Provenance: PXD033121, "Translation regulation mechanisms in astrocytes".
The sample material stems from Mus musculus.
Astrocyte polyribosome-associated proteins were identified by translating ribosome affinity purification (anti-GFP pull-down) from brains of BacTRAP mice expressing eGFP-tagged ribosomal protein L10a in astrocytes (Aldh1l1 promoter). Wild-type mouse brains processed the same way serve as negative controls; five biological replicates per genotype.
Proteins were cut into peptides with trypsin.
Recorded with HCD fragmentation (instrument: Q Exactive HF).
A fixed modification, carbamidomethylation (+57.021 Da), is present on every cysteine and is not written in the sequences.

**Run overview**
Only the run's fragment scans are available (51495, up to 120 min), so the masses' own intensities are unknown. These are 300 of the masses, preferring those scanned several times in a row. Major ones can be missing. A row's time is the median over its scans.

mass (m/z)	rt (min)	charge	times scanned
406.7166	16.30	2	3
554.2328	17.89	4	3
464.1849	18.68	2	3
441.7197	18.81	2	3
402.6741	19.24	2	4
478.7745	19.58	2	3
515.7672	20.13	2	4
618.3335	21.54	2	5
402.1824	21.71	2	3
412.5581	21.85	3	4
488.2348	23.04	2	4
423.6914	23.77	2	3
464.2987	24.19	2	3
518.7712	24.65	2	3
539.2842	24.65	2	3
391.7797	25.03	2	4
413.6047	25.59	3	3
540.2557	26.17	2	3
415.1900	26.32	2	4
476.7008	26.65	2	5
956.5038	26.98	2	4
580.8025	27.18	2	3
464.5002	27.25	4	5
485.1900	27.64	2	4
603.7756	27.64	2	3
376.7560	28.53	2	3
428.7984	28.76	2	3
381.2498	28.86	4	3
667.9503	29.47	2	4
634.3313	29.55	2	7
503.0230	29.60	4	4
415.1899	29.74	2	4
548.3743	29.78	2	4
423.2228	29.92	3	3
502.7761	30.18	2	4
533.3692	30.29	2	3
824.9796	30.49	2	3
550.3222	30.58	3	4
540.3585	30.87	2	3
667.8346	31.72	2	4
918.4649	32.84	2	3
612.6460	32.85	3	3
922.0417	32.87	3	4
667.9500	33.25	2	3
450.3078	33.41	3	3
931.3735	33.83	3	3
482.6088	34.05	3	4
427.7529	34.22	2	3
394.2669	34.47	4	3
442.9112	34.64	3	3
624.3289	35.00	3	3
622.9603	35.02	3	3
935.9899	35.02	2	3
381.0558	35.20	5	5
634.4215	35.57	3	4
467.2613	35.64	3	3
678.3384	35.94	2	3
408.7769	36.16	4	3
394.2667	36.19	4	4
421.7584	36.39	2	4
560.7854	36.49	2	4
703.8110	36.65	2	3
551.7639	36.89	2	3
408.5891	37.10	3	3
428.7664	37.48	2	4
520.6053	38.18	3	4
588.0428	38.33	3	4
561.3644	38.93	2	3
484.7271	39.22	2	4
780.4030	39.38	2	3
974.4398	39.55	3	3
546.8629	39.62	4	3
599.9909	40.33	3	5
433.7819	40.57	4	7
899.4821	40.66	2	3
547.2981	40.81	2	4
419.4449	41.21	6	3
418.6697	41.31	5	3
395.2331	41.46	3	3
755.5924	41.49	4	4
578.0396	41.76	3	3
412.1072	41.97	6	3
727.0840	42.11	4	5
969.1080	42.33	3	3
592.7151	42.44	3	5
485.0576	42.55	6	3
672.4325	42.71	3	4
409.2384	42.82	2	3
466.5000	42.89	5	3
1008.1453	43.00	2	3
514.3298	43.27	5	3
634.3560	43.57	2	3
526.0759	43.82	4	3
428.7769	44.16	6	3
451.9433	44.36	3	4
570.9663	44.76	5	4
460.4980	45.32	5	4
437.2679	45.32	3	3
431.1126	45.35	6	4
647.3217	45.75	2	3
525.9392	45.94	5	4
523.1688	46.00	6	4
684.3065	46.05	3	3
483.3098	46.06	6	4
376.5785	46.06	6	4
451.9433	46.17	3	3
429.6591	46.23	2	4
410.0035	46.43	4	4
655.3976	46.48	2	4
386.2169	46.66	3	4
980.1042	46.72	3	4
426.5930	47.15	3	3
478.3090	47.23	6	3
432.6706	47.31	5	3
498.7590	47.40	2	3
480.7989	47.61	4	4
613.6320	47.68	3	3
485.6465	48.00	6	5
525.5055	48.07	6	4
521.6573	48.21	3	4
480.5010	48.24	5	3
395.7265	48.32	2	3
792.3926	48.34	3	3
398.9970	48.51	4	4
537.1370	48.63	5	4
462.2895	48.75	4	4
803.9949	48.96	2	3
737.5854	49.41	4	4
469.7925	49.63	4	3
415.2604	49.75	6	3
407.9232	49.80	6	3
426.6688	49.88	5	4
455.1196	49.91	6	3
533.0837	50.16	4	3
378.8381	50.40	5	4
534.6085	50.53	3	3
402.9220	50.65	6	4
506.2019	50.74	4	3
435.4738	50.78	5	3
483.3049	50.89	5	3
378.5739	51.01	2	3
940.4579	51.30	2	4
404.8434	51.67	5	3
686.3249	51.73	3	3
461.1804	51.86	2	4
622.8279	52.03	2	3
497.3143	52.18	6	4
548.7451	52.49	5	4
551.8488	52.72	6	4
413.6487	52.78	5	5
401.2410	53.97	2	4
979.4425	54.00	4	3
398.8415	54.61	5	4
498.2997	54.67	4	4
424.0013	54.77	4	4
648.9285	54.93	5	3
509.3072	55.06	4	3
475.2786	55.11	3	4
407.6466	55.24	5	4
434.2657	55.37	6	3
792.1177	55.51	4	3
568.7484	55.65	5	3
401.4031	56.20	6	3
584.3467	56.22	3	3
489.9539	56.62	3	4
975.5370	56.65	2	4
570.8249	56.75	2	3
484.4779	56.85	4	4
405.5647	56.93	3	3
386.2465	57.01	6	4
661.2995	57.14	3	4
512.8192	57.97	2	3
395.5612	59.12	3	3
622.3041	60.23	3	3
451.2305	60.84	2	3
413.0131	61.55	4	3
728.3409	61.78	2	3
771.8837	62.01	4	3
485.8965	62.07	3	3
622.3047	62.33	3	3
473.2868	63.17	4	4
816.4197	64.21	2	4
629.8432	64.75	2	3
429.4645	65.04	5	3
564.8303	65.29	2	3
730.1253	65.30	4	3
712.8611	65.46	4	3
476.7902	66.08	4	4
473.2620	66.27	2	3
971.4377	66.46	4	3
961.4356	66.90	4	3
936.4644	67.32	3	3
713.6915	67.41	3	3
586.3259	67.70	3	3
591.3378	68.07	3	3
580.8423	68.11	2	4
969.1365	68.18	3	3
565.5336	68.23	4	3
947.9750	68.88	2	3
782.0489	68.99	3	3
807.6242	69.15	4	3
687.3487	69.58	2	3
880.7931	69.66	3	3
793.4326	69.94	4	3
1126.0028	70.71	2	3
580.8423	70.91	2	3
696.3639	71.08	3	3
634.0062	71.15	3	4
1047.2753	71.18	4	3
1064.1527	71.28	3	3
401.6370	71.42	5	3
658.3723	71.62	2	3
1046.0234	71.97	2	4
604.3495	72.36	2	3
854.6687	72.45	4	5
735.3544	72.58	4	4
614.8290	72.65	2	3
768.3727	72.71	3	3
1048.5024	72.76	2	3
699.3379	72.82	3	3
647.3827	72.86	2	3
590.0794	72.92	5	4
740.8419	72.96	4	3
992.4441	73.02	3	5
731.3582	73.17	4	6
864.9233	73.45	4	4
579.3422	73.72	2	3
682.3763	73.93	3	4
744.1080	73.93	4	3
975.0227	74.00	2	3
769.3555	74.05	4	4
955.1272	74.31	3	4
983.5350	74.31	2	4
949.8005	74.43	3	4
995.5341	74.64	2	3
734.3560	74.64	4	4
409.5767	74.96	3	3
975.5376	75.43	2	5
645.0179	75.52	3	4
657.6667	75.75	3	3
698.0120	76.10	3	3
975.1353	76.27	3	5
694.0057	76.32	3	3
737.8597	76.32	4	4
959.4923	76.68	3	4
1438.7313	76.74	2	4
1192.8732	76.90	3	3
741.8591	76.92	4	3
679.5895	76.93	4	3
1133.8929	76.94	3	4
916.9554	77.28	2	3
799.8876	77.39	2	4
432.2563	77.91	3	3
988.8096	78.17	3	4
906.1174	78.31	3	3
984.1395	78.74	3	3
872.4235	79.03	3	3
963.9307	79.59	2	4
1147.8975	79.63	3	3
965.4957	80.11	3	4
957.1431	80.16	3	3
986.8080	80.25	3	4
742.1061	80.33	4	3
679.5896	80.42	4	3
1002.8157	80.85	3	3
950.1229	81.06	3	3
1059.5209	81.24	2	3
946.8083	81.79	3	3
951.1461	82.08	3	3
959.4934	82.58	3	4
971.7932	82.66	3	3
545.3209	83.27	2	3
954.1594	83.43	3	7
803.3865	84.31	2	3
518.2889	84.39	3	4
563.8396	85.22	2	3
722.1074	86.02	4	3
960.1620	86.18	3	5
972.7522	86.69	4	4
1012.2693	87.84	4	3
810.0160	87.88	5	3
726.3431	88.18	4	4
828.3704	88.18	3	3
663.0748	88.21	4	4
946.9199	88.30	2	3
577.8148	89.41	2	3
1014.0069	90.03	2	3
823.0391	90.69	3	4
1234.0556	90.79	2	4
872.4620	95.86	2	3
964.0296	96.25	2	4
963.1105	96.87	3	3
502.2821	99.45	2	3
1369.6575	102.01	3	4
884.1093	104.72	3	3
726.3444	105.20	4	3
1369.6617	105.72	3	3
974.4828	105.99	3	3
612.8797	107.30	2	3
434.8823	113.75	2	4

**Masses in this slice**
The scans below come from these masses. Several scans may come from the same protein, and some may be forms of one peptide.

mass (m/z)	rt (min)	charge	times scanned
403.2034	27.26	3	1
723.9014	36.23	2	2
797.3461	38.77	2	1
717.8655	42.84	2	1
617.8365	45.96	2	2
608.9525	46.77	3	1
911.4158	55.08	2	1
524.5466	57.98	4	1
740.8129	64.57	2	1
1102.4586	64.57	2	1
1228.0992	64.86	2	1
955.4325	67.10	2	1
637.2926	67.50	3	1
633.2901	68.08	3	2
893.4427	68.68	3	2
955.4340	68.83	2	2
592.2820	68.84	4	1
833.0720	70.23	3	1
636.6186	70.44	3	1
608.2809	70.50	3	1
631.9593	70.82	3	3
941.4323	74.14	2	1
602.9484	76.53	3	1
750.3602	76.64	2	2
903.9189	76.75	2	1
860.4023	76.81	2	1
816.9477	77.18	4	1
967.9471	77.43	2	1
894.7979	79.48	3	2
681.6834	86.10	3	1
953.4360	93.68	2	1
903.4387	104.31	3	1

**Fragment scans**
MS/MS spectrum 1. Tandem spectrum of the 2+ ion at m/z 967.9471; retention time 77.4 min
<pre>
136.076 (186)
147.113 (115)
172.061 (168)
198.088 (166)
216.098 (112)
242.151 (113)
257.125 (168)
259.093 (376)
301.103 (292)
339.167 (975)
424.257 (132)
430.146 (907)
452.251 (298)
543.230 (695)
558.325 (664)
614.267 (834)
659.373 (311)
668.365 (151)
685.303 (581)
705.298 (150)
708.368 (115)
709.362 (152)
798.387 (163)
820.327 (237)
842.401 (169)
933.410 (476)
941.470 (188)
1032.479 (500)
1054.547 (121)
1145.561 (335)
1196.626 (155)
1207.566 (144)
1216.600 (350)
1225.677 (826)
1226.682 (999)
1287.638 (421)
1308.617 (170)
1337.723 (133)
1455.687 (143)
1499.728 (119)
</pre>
Putative peptide: none found

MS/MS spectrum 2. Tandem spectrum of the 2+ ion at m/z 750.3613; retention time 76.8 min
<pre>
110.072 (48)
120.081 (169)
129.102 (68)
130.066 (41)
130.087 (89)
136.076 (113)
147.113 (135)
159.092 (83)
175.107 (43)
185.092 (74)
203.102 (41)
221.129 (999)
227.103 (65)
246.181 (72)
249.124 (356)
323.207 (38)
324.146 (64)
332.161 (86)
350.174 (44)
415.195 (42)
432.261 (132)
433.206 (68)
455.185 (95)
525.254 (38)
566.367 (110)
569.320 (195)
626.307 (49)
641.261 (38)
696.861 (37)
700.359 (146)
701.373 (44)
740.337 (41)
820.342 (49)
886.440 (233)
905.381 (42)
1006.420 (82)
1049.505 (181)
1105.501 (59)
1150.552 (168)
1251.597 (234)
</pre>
Putative peptide: TFTTYWMHWVK
Match confidence: 99%
Other contenders: none
Peak labels:
147.113	y1
246.181	y2
432.261	y3
569.320	y4
700.359	y5
886.440	y6
1049.505	y7
525.254	y7²⁺
1150.552	y8
1251.597	y9
626.307	y9²⁺
249.124	b2
350.174	b3
129.102	y1-H2O
130.087	y1-NH3
332.161	b3-H2O
433.206	b4-H2O
221.129	a2
175.107	internal TT-CO
185.092	internal TT-H2O
203.102	internal TT
324.146	internal HW
455.185	internal WMH
641.261	internal WMHW
110.072	H immonium
120.081	F immonium
136.076	Y immonium
159.092	W immonium

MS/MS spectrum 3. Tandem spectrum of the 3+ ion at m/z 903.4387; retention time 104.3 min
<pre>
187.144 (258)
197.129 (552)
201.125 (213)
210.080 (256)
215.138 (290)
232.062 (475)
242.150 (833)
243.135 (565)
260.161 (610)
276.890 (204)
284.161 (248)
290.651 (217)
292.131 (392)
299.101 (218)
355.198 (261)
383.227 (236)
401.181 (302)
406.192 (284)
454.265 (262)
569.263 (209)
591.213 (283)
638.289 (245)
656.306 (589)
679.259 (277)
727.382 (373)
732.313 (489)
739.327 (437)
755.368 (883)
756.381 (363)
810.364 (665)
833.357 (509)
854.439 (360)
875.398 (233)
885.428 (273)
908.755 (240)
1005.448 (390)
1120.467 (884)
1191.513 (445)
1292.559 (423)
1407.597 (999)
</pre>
Putative peptide: SNNQVFLKIASVDTADTATYYCAR
Match confidence: 90%
Other contenders: none
Peak labels:
406.192	y3
732.313	y5
833.357	y6
1005.448	y8
1120.467	y9
1191.513	y10
1292.559	y11
1407.597	y12
299.101	b3-NH3

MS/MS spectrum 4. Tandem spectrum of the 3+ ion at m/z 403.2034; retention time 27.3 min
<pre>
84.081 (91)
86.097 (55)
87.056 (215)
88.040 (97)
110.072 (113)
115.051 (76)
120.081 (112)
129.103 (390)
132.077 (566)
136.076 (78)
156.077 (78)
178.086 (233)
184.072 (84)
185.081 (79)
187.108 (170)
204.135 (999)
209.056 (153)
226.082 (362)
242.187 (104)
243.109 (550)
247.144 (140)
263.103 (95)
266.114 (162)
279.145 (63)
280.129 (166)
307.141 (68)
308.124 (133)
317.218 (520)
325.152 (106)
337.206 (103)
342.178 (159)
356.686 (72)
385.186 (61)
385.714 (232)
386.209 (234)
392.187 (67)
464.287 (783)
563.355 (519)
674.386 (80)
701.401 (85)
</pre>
Putative peptide: NIASDDFQAVK
Match confidence: 60%
Other contenders: none
Peak labels:
317.218	y3
386.209	b4
129.103	y1-H2O
87.056	a1
84.081	K-NH3 immonium
86.097	L/I immonium
88.040	D immonium
120.081	F immonium

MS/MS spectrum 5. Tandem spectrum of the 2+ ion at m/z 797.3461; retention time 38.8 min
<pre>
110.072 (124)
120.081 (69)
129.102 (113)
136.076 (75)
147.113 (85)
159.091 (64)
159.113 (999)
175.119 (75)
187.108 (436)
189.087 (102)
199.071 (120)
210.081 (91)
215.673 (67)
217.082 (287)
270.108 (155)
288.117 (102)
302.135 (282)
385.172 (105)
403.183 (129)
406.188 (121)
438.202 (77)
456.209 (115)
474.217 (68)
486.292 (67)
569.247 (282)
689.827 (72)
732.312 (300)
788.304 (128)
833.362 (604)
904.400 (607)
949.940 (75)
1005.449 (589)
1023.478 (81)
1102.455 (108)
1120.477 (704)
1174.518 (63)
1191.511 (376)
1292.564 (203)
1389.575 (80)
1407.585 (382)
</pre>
Against scan 3, the neutral mass is about 1114.62 Da lighter. Recurring here: scan 3's y3, y5, y6, y8, y9, y10, y11 and y12.
Putative peptide: SVDTADTATYYCAR
Match confidence: 99%
Other contenders: none
Peak labels:
175.119	y1
406.188	y3
569.247	y4
732.312	y5
833.362	y6
904.400	y7
1005.449	y8
1120.477	y9
1191.511	y10
1292.564	y11
1407.585	y12
187.108	b2
302.135	b3
403.183	b4
474.217	b5
1102.455	y9-H2O
1389.575	y12-H2O
385.172	b4-H2O
456.209	b5-H2O
159.113	a2
189.087	internal DT-CO
199.071	internal DT-H2O
217.082	internal DT
270.108	internal DTA-H2O
288.117	internal DTA
136.076	Y immonium

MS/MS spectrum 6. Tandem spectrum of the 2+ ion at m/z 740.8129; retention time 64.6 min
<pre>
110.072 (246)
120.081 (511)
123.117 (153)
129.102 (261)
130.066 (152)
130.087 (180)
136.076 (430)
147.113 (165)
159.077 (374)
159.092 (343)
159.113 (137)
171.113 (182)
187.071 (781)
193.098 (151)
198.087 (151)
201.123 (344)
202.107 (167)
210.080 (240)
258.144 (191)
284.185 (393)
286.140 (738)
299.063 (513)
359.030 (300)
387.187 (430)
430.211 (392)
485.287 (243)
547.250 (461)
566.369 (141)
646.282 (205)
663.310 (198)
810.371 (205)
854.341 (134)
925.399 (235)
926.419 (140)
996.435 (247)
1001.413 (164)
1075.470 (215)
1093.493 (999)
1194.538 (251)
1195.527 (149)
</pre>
Putative peptide: ASGYTFTTYWM(+15.99)H
Match confidence: 50%
Other contenders: none
Peak labels:
854.341	y6
1001.413	y7
159.077	b2
198.087	b3-H2O
110.072	H immonium
120.081	F immonium
136.076	Y immonium
159.092	W immonium

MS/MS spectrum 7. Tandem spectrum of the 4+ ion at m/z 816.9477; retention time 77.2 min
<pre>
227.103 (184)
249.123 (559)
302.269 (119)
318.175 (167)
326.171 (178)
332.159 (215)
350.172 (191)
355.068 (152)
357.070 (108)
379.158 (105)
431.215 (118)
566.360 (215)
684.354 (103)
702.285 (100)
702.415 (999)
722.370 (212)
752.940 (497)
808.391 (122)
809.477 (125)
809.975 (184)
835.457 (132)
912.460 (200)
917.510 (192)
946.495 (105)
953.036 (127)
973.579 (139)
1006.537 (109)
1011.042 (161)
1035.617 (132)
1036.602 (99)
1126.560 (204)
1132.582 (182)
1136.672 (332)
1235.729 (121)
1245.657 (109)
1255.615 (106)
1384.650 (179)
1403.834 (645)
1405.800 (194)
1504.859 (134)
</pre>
Putative peptide: TFTVTEKPEVIDASELTPAVTTYKLVINGK
Match confidence: 90%
Other contenders: none
Peak labels:
318.175	y3
1035.617	y9
1136.672	y10
1235.729	y11
1403.834	y13
702.415	y13²⁺
1504.859	y14
752.940	y14²⁺
809.477	y15²⁺
917.510	y17²⁺
953.036	y18²⁺
249.123	b2
350.172	b3
1132.582	b10
1245.657	b11
332.159	b3-H2O
227.103	internal PE
326.171	internal PEV
431.215	internal TVTE
809.975	y15²⁺+i

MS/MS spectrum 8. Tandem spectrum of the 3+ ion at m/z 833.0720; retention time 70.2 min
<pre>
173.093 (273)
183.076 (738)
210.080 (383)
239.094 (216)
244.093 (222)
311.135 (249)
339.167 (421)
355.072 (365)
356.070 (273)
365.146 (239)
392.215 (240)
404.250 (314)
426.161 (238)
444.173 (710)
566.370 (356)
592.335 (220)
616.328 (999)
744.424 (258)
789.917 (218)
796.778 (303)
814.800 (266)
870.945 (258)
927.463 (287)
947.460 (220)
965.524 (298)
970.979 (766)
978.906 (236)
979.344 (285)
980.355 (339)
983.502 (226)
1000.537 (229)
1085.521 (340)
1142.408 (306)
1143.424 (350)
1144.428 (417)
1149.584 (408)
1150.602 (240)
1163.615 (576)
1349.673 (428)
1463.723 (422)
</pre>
Putative peptide: (+42.01)-ASQDISNYLNWYQQKPDGTVK
Match confidence: 85%
Other contenders: none
Peak labels:
404.250	y4
616.328	y6
744.424	y7
1000.537	y9
1163.615	y10
1349.673	y11
1463.723	y12
927.463	y15²⁺
970.979	y16²⁺
444.173	b4
983.502	y9-NH3
183.076	b2-H2O
311.135	b3-H2O
426.161	b4-H2O
173.093	a2
244.093	internal QD
365.146	internal SNY

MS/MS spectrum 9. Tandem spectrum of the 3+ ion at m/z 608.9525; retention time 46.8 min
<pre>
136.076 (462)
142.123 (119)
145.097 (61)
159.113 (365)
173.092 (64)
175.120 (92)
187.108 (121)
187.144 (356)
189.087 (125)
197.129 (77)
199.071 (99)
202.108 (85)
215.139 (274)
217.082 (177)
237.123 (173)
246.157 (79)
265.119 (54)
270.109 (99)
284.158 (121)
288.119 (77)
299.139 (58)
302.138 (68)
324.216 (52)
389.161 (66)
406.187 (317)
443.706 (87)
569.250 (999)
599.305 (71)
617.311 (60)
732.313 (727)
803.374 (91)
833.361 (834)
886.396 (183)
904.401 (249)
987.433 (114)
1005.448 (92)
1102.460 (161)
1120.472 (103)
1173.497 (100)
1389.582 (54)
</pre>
Putative peptide: ITTVDTADTATYYCAR with an M+3 precursor
Match confidence: 99%
Other contenders: none
Peak labels:
175.120	y1
246.157	y2
406.187	y3
569.250	y4
732.313	y5
833.361	y6
904.401	y7
1005.448	y8
1120.472	y9
215.139	b2
389.161	y3-NH3
886.396	y7-H2O
987.433	y8-H2O
1102.460	y9-H2O
1173.497	y10-H2O
1389.582	y12-H2O
197.129	b2-H2O
187.144	a2
145.097	internal TA-CO
173.092	internal TA
189.087	internal DT-CO
199.071	internal DT-H2O
217.082	internal DT
237.123	internal TY-CO
265.119	internal TY
270.109	internal DTA-H2O
288.119	internal DTA
136.076	Y immonium

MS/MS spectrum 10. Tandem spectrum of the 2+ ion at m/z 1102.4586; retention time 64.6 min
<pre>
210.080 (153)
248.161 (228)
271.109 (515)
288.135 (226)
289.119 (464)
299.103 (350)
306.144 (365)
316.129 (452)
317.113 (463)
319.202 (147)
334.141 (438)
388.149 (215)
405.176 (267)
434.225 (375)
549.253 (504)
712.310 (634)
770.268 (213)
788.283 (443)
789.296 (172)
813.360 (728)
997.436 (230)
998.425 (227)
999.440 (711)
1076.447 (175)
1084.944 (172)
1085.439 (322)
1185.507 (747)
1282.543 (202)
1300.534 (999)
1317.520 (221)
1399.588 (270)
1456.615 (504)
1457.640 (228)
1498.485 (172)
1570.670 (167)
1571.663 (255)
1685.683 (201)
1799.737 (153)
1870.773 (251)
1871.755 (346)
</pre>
Putative peptide: none found

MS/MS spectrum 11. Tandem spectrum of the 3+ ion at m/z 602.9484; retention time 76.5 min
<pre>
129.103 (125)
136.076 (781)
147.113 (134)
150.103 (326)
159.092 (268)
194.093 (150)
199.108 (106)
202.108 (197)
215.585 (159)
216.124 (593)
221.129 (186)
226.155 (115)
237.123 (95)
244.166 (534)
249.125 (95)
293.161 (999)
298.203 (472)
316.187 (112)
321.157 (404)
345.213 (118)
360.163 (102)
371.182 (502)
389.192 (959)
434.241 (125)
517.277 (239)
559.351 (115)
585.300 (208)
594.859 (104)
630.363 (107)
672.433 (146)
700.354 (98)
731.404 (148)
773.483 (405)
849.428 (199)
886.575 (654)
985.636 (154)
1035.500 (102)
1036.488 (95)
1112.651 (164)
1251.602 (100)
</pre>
Against scan 2, the neutral mass is about 307.12 Da heavier. Shared peaks include that scan's y1, y5 and y9.
Putative peptide: SGYTFTTYWMHWVK
Match confidence: 55%
Other contenders: none
Peak labels:
147.113	y1
700.354	y5
1251.602	y9
129.103	y1-H2O
136.076	Y immonium
159.092	W immonium

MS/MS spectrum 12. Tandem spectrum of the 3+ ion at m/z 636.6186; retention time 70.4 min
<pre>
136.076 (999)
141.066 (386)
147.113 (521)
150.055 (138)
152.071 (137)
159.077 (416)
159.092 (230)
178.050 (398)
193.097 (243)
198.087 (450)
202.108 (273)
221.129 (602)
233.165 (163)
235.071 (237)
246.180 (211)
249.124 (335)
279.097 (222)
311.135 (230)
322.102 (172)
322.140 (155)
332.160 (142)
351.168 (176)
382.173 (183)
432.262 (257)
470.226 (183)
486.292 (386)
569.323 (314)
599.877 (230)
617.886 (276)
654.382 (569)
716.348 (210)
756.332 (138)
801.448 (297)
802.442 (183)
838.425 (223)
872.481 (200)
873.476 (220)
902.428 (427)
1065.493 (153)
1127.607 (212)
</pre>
Putative peptide: ASGYTFTDYWM(+15.99)HWVK
Match confidence: 99%
Other contenders: none
Peak labels:
147.113	y1
246.180	y2
432.262	y3
569.323	y4
716.348	y5
902.428	y6
1065.493	y7
159.077	b2
756.332	y11-H2O²⁺
141.066	b2-H2O
198.087	b3-H2O
221.129	internal TF-CO
249.124	internal TF
279.097	internal DY
322.140	internal GYT
136.076	Y immonium
159.092	W immonium

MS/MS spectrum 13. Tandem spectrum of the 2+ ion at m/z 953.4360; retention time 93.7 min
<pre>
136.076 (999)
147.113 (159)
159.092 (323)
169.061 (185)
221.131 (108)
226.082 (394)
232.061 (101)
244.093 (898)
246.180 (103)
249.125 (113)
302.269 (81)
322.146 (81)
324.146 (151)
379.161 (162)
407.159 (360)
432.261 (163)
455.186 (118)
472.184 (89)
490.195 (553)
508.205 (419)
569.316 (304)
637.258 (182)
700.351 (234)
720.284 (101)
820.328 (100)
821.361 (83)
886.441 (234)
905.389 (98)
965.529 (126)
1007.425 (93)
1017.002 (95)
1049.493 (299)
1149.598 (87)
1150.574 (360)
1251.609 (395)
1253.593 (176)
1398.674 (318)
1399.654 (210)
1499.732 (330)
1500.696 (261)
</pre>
Against scan 2, this peptide measures about 406.15 Da heavier. The peaks in common include that scan's y1, y2, y3, y4, y5, y6, y7 and y9.
Putative peptide: (+27.99)-ASGYTFTTYWMHWVK
Match confidence: 90%
Other contenders: none
Peak labels:
147.113	y1
246.180	y2
432.261	y3
569.316	y4
700.351	y5
886.441	y6
1049.493	y7
1251.609	y9
1398.674	y10
1499.732	y11
244.093	b3
407.159	b4
508.205	b5
169.061	b2-H2O
226.082	b3-H2O
490.195	b5-H2O
637.258	b6-H2O
379.161	a4
221.131	internal TF-CO
249.125	internal TF
324.146	internal HW
455.186	internal WMH
136.076	Y immonium
159.092	W immonium

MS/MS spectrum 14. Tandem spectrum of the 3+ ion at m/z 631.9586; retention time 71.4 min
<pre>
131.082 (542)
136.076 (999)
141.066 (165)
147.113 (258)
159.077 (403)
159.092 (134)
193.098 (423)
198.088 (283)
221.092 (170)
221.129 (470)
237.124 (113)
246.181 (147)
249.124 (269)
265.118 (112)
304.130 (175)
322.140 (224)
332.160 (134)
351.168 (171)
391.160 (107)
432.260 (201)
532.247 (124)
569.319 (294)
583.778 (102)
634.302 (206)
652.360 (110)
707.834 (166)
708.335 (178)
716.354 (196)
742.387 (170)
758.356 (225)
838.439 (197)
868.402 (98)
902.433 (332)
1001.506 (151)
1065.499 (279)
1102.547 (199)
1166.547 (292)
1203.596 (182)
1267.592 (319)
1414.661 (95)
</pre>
Relative to scan 13, this peptide measures about 12.00 Da lighter. Shared peaks include scan 13's y1, y2, y3 and y4.
Putative peptide: ASGYTFTTYWM(+15.99)HWVK
Match confidence: 99%
Other contenders: none
Peak labels:
147.113	y1
246.181	y2
432.260	y3
569.319	y4
716.354	y5
902.433	y6
1065.499	y7
1166.547	y8
583.778	y8²⁺
1267.592	y9
634.302	y9²⁺
1414.661	y10
707.834	y10²⁺
758.356	y11²⁺
868.402	y13²⁺
159.077	b2
652.360	y5-CH4SO
838.439	y6-CH4SO
1102.547	y8-CH4SO
1203.596	y9-CH4SO
141.066	b2-H2O
198.088	b3-H2O
131.082	a2
193.098	internal GY-CO
221.092	internal GY
221.129	internal TF-CO
237.124	internal YT-CO
249.124	internal TF
265.118	internal YT
304.130	internal GYT-H2O
322.140	internal GYT
136.076	Y immonium
159.092	W immonium
708.335	y10²⁺+i

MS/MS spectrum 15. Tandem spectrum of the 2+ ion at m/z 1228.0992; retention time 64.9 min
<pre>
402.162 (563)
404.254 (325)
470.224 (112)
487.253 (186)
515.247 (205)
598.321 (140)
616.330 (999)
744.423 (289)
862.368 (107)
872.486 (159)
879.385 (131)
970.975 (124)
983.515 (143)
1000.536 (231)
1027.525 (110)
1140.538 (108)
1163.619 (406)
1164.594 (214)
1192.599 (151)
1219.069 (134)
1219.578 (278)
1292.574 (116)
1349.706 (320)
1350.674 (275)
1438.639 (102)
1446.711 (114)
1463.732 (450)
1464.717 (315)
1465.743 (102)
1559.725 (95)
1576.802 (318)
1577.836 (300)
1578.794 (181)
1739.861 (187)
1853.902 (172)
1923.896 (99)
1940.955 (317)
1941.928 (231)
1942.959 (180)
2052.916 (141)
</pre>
Compared with scan 8, the neutral mass is about 42.01 Da lighter. Recurring here: scan 8's y4, y6, y7, y9, y10, y12 and y16²⁺. Moved by the same mass: scan 8's b4 to 402.162.
Putative peptide: ASQDISNYLNWYQQKPDGTVK
Match confidence: 99%
Other contenders: none
Peak labels:
404.254	y4
616.330	y6
744.423	y7
872.486	y8
1000.536	y9
1163.619	y10
1349.706	y11
1463.732	y12
1576.802	y13
1739.861	y14
1853.902	y15
1940.955	y16
970.975	y16²⁺
1027.525	y17²⁺
1192.599	y20²⁺
402.162	b4
515.247	b5
879.385	b8
1292.574	b11
598.321	y6-H2O
983.515	y9-NH3
1446.711	y12-NH3
1923.896	y16-NH3
1140.538	y19-NH3²⁺
862.368	b8-NH3
1438.639	b12-NH3
487.253	a5
1219.069	prec-H2O²⁺
1219.578	prec-NH3²⁺
470.224	internal PDGTV

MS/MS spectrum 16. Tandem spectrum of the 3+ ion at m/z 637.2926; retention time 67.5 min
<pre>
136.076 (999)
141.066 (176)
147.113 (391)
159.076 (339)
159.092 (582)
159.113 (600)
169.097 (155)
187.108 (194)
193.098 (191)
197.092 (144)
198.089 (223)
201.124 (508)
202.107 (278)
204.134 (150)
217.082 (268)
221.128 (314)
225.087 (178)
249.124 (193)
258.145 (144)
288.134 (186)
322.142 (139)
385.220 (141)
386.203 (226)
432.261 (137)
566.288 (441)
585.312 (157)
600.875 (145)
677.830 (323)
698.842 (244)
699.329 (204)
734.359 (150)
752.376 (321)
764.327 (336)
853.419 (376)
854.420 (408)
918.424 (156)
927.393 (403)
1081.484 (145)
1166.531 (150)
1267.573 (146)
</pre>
Putative peptide: ASGYTFTTYWM(+15.99)H(+15.99)WVK
Match confidence: 30%
Other contenders: none
Peak labels:
147.113	y1
432.261	y3
585.312	y4
918.424	y6
1081.484	y7
159.076	b2
141.066	b2-H2O
198.089	b3-H2O
322.142	internal GYT
136.076	Y immonium
159.092	W immonium

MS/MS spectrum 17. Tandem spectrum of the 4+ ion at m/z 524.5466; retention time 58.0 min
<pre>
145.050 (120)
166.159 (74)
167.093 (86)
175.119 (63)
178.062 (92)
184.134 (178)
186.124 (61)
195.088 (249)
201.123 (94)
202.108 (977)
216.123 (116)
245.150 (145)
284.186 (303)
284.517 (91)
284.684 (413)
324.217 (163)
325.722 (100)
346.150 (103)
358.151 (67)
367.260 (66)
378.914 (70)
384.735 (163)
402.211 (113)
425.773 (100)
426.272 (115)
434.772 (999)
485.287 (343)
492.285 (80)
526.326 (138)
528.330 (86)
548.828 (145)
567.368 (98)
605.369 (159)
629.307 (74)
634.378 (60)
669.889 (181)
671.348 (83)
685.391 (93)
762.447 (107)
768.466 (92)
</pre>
Putative peptide: GHYTIGKEIIDPVLDRIR
Match confidence: 99%
Other contenders: none
Peak labels:
175.119	y1
434.772	y7²⁺
492.285	y8²⁺
548.828	y9²⁺
605.369	y10²⁺
669.889	y11²⁺
762.447	y13²⁺
195.088	b2
358.151	b3
629.307	b6
167.093	a2

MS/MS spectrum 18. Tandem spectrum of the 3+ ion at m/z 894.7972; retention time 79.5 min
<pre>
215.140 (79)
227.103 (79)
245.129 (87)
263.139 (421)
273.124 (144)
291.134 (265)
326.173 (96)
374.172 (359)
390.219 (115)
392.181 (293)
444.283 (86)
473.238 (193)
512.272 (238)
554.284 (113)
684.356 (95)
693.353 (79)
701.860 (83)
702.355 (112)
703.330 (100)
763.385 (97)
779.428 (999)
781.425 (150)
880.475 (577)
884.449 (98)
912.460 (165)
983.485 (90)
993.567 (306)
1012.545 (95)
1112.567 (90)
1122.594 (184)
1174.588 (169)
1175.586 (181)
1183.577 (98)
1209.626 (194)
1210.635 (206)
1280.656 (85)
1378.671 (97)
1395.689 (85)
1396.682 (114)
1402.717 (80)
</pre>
Putative peptide: (+42.01)-TFTVTEKPEVIDASELTPAVTTYK
Match confidence: 40%
Other contenders: none
Peak labels:
512.272	y4
779.428	y7
390.219	y7²⁺
880.475	y8
993.567	y9
1122.594	y10
1209.626	y11
1280.656	y12
1395.689	y13
291.134	b2
392.181	b3
1174.588	b10
1402.717	b12
701.860	b12²⁺
1378.671	y13-NH3
273.124	b2-H2O
374.172	b3-H2O
473.238	b4-H2O
703.330	b6-H2O
693.353	b12-NH3²⁺
263.139	a2
215.140	internal LT
227.103	internal PE
326.173	internal PEV
554.284	internal PEVID
1175.586	b10+i
1210.635	y11+i
1396.682	y13+i

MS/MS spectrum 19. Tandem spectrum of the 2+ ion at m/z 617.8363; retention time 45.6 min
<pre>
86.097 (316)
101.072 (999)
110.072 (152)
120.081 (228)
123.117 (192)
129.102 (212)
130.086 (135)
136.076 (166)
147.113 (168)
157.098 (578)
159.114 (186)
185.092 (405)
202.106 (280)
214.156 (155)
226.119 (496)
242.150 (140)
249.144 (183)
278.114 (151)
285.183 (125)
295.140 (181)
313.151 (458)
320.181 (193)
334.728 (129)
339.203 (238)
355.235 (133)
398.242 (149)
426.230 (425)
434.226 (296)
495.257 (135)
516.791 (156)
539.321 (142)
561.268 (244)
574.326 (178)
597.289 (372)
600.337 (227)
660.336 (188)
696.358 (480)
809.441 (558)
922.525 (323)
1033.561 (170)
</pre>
Putative peptide: SPQLLVYDAKT
Match confidence: 99%
Other contenders: none
Peak labels:
434.226	y4
597.289	y5
696.358	y6
809.441	y7
922.525	y8
574.326	y10²⁺
185.092	b2
313.151	b3
539.321	b5
1033.561	y9-NH3
516.791	y9-H2O²⁺
295.140	b3-H2O
157.098	a2
214.156	internal QL-CO
226.119	internal PQ
242.150	internal QL
339.203	internal PQL
355.235	internal QLL
86.097	L/I immonium
101.072	Q immonium
136.076	Y immonium

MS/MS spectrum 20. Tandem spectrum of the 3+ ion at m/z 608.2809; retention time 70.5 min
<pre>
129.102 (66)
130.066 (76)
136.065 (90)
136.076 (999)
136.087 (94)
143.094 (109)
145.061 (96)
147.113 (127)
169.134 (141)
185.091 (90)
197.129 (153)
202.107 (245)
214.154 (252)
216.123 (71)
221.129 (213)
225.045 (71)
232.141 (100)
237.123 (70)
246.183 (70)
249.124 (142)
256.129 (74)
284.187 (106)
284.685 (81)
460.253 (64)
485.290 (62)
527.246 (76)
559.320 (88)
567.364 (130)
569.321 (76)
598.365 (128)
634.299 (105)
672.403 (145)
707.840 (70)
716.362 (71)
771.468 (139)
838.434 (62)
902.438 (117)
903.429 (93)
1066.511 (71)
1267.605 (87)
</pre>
Compared with scan 14, the neutral mass is about 71.03 Da lighter. Shared peaks include scan 14's y1, y2, y4, y5, y6, y9, y9²⁺ and y10²⁺.
Putative peptide: SGYTFTTYWM(+15.99)HWVK
Match confidence: 98%
Other contenders: none
Peak labels:
147.113	y1
246.183	y2
569.321	y4
716.362	y5
902.438	y6
1267.605	y9
634.299	y9²⁺
707.840	y10²⁺
145.061	b2
129.102	y1-H2O
838.434	y6-CH4SO
136.076	Y immonium

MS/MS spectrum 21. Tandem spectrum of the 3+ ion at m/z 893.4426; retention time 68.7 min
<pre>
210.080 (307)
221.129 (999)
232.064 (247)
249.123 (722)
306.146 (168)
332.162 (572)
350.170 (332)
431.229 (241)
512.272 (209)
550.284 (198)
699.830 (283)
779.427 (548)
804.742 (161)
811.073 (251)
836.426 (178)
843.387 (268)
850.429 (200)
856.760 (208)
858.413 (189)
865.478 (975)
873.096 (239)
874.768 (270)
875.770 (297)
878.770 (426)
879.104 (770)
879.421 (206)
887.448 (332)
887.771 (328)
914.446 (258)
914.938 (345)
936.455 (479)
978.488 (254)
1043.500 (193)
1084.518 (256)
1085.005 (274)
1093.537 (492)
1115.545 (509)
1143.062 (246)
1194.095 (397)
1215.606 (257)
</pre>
Putative peptide: TFTVTEKPEVIDASELTPAVTTYK with a calcium ion in place of two protons (+37.947 Da); the site is not settled
Match confidence: 40%
Other contenders: none
Peak labels:
512.272	y4
779.427	y7
936.455	y17²⁺
1115.545	y20²⁺
1215.606	y22²⁺
249.123	b2
350.170	b3
550.284	b5
699.830	b12²⁺
843.387	b15²⁺
879.421	y16-NH3²⁺
332.162	b3-H2O
431.229	b4-H2O
221.129	a2
887.448	prec-H2O³⁺
887.771	prec-NH3³⁺

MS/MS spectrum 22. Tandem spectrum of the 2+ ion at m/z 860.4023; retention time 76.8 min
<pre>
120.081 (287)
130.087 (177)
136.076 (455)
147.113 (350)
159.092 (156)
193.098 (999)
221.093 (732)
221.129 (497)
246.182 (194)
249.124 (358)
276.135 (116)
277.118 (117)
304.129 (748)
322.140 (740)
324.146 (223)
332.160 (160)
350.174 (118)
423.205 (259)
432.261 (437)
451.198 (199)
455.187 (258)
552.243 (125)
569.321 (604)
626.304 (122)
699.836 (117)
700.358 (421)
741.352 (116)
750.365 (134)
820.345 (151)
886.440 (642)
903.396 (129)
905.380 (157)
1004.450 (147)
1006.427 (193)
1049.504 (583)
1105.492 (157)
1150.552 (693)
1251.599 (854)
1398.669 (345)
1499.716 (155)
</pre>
Relative to scan 2, the neutral mass is about 220.08 Da heavier. The peaks in common include scan 2's y3, y4, y5, y6, y7, y8, y9 and y9²⁺.
Putative peptide: GYTFTTYWMHWVK
Match confidence: 99%
Other contenders: none
Peak labels:
147.113	y1
246.182	y2
432.261	y3
569.321	y4
700.358	y5
886.440	y6
1049.504	y7
1150.552	y8
1251.599	y9
626.304	y9²⁺
1398.669	y10
699.836	y10²⁺
1499.716	y11
750.365	y11²⁺
221.093	b2
322.140	b3
130.087	y1-NH3
741.352	y11-H2O²⁺
304.129	b3-H2O
451.198	b4-H2O
552.243	b5-H2O
193.098	a2
221.129	internal TF-CO
249.124	internal TF
324.146	internal HW
332.160	internal TFT-H2O
350.174	internal TFT
455.187	internal WMH
120.081	F immonium
136.076	Y immonium
159.092	W immonium

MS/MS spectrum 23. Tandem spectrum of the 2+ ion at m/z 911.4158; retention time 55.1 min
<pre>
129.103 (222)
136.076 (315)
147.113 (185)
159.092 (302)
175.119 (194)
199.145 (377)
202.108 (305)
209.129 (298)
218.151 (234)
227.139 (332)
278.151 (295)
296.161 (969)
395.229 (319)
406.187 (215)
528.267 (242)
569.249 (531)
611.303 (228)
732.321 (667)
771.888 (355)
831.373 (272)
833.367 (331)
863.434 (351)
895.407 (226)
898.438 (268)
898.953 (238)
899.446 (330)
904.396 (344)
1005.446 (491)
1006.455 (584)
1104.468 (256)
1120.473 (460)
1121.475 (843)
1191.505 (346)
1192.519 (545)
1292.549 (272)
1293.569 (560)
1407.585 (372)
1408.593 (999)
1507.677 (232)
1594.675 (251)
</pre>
Putative peptide: ITTVDTADTATYYCAR
Match confidence: 99%
Other contenders: none
Peak labels:
175.119	y1
406.187	y3
569.249	y4
732.321	y5
833.367	y6
904.396	y7
1005.446	y8
1120.473	y9
1191.505	y10
1292.549	y11
1407.585	y12
136.076	Y immonium
1006.455	y8+i

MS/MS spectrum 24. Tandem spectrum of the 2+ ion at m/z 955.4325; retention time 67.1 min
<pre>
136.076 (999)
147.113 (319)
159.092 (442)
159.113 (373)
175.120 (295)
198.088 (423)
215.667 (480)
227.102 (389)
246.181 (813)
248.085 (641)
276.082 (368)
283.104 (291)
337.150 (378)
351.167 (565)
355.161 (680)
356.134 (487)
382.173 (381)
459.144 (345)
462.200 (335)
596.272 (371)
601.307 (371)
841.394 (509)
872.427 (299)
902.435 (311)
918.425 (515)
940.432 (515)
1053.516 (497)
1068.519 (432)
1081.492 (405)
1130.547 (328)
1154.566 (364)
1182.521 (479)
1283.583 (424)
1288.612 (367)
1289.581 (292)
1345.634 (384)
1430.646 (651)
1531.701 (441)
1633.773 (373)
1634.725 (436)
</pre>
Against scan 14, this peptide measures about 16.00 Da heavier. Recurring here: that scan's y1 and y2. Moved by the same mass: scan 14's y6 to 918.425, y7 to 1081.492, y8 to 1182.521, y9 to 1283.583, y10 to 1430.646.
Putative peptide: ASGYTFTTYWMHW(+31.99)VK
Match confidence: 85%
Other contenders: none
Peak labels:
147.113	y1
246.181	y2
601.307	y4
918.425	y6
1081.492	y7
1182.521	y8
1283.583	y9
1430.646	y10
1531.701	y11
198.088	b3-H2O
462.200	b5-H2O
136.076	Y immonium
159.092	W immonium

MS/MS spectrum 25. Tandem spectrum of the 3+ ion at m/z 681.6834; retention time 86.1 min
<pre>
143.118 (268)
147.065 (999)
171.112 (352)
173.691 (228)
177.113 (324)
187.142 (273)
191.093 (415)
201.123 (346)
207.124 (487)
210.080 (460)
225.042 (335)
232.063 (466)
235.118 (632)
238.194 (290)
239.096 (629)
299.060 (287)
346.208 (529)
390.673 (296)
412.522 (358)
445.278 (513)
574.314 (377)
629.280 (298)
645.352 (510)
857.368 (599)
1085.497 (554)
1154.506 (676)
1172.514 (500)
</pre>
Putative peptide: no reliable match

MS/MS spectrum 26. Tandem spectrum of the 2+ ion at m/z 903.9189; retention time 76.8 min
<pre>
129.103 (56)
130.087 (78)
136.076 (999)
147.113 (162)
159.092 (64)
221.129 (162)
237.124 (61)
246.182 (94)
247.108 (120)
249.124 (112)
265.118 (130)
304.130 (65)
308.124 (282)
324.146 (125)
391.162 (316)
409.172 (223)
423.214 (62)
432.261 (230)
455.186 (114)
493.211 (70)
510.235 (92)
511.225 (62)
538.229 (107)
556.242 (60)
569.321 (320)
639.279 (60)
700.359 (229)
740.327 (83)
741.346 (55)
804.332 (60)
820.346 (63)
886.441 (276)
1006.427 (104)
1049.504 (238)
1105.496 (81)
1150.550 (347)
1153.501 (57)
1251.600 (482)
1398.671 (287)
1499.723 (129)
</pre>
Relative to scan 20, the neutral mass is about 16.00 Da lighter. Recurring here: that scan's y1, y2 and y4. Shifted by that mass: that scan's y5 to 700.359, y6 to 886.441, y9 to 1251.600.
Putative peptide: SGYTFTTYWMHWVK
Match confidence: 99%
Other contenders: none
Peak labels:
147.113	y1
246.182	y2
432.261	y3
569.321	y4
700.359	y5
886.441	y6
1049.504	y7
1150.550	y8
1251.600	y9
1398.671	y10
1499.723	y11
308.124	b3
409.172	b4
556.242	b5
129.103	y1-H2O
130.087	y1-NH3
391.162	b4-H2O
538.229	b5-H2O
639.279	b6-H2O
740.327	b7-H2O
221.129	internal TF-CO
237.124	internal YT-CO
247.108	internal YT-H2O
249.124	internal TF
265.118	internal YT
324.146	internal HW
423.214	internal HWV
455.186	internal WMH
136.076	Y immonium
159.092	W immonium

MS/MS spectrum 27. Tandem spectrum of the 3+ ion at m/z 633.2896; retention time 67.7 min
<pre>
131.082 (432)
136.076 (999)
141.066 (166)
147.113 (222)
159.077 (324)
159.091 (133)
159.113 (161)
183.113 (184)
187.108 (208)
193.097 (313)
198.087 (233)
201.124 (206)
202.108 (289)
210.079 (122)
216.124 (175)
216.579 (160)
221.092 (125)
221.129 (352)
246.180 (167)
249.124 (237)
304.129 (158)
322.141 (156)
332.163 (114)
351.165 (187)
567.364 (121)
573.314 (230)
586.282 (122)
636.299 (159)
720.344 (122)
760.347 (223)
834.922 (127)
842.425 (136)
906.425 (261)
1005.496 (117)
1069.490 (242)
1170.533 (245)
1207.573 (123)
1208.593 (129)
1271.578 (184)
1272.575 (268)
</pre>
Relative to scan 14, this peptide measures about 3.99 Da heavier. The peaks in common include scan 14's b2, y1 and y2. Moved by the same mass: scan 14's y4 to 573.314, y5 to 720.344, y6 to 906.425, y7 to 1069.490, y8 to 1170.533.
Putative peptide: ASGYTFTTYWM(+15.99)HW(+3.99)VK
Match confidence: 85%
Other contenders: none
Peak labels:
147.113	y1
246.180	y2
573.314	y4
720.344	y5
906.425	y6
1069.490	y7
1170.533	y8
1271.578	y9
636.299	y9²⁺
760.347	y11²⁺
159.077	b2
842.425	y6-CH4SO
1005.496	y7-CH4SO
141.066	b2-H2O
198.087	b3-H2O
131.082	a2
193.097	internal GY-CO
221.092	internal GY
221.129	internal TF-CO
249.124	internal TF
304.129	internal GYT-H2O
322.141	internal GYT
136.076	Y immonium
159.091	W immonium
1272.575	y9+i

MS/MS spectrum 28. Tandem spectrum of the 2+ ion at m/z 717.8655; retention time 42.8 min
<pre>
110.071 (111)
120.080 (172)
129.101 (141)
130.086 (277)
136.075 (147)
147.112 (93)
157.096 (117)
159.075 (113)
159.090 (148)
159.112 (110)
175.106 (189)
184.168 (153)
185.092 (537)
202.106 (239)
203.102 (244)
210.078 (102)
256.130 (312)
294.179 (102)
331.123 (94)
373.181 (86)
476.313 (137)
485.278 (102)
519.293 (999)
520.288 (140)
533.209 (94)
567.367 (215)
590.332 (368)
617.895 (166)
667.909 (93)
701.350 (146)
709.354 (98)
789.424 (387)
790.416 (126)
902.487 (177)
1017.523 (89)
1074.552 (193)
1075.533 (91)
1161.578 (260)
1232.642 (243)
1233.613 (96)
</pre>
Putative peptide: TTASGDLAQAPGAFK
Match confidence: 99%
Other contenders: none
Peak labels:
147.112	y1
294.179	y2
519.293	y5
590.332	y6
789.424	y8
1017.523	y10
1074.552	y11
1161.578	y12
1232.642	y13
203.102	b2
129.101	y1-H2O
130.086	y1-NH3
701.350	y7-NH3
185.092	b2-H2O
256.130	b3-H2O
175.106	a2
709.354	prec-NH3²⁺
159.075	internal AS
331.123	internal ASGD
120.080	F immonium

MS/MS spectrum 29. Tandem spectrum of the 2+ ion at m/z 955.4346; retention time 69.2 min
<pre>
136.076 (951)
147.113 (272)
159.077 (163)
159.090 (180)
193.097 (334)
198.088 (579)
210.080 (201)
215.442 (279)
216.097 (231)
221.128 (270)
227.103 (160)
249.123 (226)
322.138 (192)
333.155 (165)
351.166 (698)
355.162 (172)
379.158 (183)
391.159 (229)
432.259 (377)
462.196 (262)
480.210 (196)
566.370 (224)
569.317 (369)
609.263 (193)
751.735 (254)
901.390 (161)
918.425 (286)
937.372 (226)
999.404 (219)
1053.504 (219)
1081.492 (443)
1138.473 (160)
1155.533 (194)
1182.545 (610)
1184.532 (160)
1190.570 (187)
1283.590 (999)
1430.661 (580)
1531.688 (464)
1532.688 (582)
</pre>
Relative to scan 14, the neutral mass is about 16.00 Da heavier. Shared peaks include scan 14's b2, y1, y3 and y4. Moved by the same mass: that scan's y6 to 918.425, y7 to 1081.492, y8 to 1182.545, y9 to 1283.590, y10 to 1430.661.
Putative peptide: ASGYTFTTYW(+15.99)M(+15.99)HWVK
Match confidence: 75%
Other contenders: none
Peak labels:
147.113	y1
432.259	y3
569.317	y4
918.425	y6
1081.492	y7
1182.545	y8
1283.590	y9
1430.661	y10
1531.688	y11
159.077	b2
216.097	b3
379.158	b4
480.210	b5
901.390	y6-NH3
198.088	b3-H2O
462.196	b5-H2O
609.263	b6-H2O
351.166	a4
221.128	internal TF-CO
249.123	internal TF
322.138	internal GYT
136.076	Y immonium
159.090	W immonium
1532.688	y11+i

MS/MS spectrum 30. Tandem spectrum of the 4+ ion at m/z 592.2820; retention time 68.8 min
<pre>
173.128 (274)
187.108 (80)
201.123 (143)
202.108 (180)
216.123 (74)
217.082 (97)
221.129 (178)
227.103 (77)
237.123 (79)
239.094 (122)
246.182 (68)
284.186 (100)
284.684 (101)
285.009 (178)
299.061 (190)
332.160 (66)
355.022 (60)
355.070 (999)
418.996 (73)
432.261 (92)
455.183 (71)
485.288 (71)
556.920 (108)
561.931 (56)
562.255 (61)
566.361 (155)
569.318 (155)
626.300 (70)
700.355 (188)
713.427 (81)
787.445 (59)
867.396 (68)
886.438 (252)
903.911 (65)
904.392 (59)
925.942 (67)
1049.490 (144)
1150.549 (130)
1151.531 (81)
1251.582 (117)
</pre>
Against scan 26, this peptide measures about 559.28 Da heavier. The peaks in common include that scan's y2, y3, y4, y5, y6, y7, y8 and y9. Moved by the same mass: that scan's b3 to 867.396 (b8 here).
Putative peptide: LSCKASGYTFTTYWMHWVK
Match confidence: 99%
Other contenders: none
Peak labels:
246.182	y2
432.261	y3
569.318	y4
700.355	y5
886.438	y6
1049.490	y7
1150.549	y8
1251.582	y9
626.300	y9²⁺
903.911	y14²⁺
201.123	b2
867.396	b8
173.128	a2
455.183	internal WMH

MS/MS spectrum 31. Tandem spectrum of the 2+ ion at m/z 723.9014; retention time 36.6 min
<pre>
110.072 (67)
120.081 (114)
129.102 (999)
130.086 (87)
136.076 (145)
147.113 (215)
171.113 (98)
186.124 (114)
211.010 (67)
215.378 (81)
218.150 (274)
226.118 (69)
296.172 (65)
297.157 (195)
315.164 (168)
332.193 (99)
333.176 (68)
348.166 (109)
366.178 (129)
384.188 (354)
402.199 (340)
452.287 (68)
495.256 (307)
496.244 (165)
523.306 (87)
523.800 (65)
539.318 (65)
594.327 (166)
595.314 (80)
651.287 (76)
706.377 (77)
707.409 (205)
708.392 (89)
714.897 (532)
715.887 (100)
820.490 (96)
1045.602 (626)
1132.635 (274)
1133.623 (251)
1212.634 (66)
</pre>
Putative peptide: QGKSPQLLVYDAK
Match confidence: 99%
Other contenders: none
Peak labels:
147.113	y1
218.150	y2
333.176	y3
496.244	y4
595.314	y5
708.392	y6
523.800	y9²⁺
1133.623	y10
129.102	y1-H2O
130.086	y1-NH3
315.164	y3-H2O
296.172	b3-H2O
297.157	b3-NH3
384.188	b4-NH3
1212.634	b11-NH3
714.897	prec-H2O²⁺
452.287	internal PQLL
136.076	Y immonium

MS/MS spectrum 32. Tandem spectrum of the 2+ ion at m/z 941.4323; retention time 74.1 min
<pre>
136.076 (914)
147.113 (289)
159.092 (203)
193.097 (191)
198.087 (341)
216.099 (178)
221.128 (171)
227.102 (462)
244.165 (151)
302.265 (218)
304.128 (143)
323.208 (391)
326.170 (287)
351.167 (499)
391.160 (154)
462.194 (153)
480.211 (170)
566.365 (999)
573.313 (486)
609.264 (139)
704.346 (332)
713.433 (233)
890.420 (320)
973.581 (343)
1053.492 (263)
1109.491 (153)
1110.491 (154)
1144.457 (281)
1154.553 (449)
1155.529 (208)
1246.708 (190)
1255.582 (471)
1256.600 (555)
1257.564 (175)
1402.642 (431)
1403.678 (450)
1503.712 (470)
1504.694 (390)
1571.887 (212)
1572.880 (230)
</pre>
Compared with scan 27, this peptide measures about 16.00 Da lighter. Shared peaks include scan 27's y1 and y4. Moved by the same mass: scan 27's y5 to 704.346, y6 to 890.420, y7 to 1053.492, y8 to 1154.553, y9 to 1255.582.
Putative peptide: ASGYTFTTYWMHW(+3.99)VK
Match confidence: 85%
Other contenders: none
Peak labels:
147.113	y1
573.313	y4
704.346	y5
890.420	y6
1053.492	y7
1154.553	y8
1255.582	y9
1402.642	y10
1503.712	y11
216.099	b3
480.211	b5
198.087	b3-H2O
462.194	b5-H2O
609.264	b6-H2O
136.076	Y immonium
159.092	W immonium

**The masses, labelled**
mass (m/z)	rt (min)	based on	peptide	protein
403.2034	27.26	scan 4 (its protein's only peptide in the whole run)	NIASDDFQAVK (uncertain)	Col6a5, if the peptide is right (rests on one peptide)
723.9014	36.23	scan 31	QGKSPQLLVYDAK	Ig kappa chain V-V region MOPC 149 (P01636)
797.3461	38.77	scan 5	SVDTADTATYYCAR	Fab4201 heavy chain (A0A0M3KL48)
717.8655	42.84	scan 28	TTASGDLAQAPGAFK	a variant or close relative of Map2
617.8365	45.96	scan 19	SPQLLVYDAKT	Ig kappa chain V-V region MOPC 149 (P01636)
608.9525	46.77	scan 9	ITTVDTADTATYYCAR with an M+3 precursor	a variant or close relative of Fab4201 heavy chain (A0A0M3KL48)
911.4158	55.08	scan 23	ITTVDTADTATYYCAR	a variant or close relative of Fab4201 heavy chain (A0A0M3KL48)
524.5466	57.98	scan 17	GHYTIGKEIIDPVLDRIR	Tuba4a
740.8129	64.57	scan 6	ASGYTFTTYWM(+15.99)H (uncertain)	scFv 6H8, if the peptide is right
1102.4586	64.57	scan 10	no label	-
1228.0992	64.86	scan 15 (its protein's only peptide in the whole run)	ASQDISNYLNWYQQKPDGTVK	MAb 31C6 light chain (A0A0B6VQ20) (rests on one peptide)
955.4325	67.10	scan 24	ASGYTFTTYWMHW(+31.99)VK	scFv 6H8
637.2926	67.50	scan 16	ASGYTFTTYWM(+15.99)H(+15.99)WVK (only a guess)	scFv 6H8, if the peptide is right
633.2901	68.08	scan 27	ASGYTFTTYWM(+15.99)HW(+3.99)VK	scFv 6H8
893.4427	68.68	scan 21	TFTVTEKPEVIDASELTPAVTTYK and a calcium ion in place of two protons (+37.947 Da), position not fixed by the fragments (only a guess)	spg of Streptococcus sp., a contaminant, if the peptide is right
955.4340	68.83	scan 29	ASGYTFTTYW(+15.99)M(+15.99)HWVK (uncertain)	scFv 6H8, if the peptide is right
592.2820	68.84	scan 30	LSCKASGYTFTTYWMHWVK	scFv 6H8
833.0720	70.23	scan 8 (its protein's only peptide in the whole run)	(+42.01)-ASQDISNYLNWYQQKPDGTVK	MAb 31C6 light chain (A0A0B6VQ20) (rests on one peptide)
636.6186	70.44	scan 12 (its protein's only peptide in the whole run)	ASGYTFTDYWM(+15.99)HWVK	Anti-CD30 moab Ki-4 scFv (A2IXM7) (rests on one peptide)
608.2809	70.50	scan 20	SGYTFTTYWM(+15.99)HWVK	scFv 6H8
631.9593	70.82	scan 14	ASGYTFTTYWM(+15.99)HWVK	scFv 6H8
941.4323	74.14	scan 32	ASGYTFTTYWMHW(+3.99)VK	scFv 6H8
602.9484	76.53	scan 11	SGYTFTTYWMHWVK (uncertain)	scFv 6H8, if the peptide is right
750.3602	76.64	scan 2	TFTTYWMHWVK	scFv 6H8
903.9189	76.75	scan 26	SGYTFTTYWMHWVK	scFv 6H8
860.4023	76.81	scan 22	GYTFTTYWMHWVK	scFv 6H8
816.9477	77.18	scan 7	TFTVTEKPEVIDASELTPAVTTYKLVINGK	spg of Streptococcus sp., a contaminant
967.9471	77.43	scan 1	no label	-
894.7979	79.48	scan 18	(+42.01)-TFTVTEKPEVIDASELTPAVTTYK (only a guess)	spg of Streptococcus sp., a contaminant, if the peptide is right
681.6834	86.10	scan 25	no label	-
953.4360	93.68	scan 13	(+27.99)-ASGYTFTTYWMHWVK	scFv 6H8
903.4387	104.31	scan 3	SNNQVFLKIASVDTADTATYYCAR	Fab4201 heavy chain (A0A0M3KL48)

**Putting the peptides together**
- Scans 2, 13, 14, 20, 22, 24, 26, 27, 30 and 32: 5 peptides of ScFv 6H8 protein (scFv 6H8, Q7TQM2). These scans cover residues 20-38 of its 243 residues. Scans 6, 11, 16 and 29 may belong here too.
- Scans 3, 5, 9 and 23: 3 peptides of Fab4201 heavy chain (A0A0M3KL48) or of its close relatives.
- Scans 19 and 31: 2 peptides of Ig kappa chain V-V region MOPC 149 (P01636). These scans cover residues 40-53 of its 108 residues.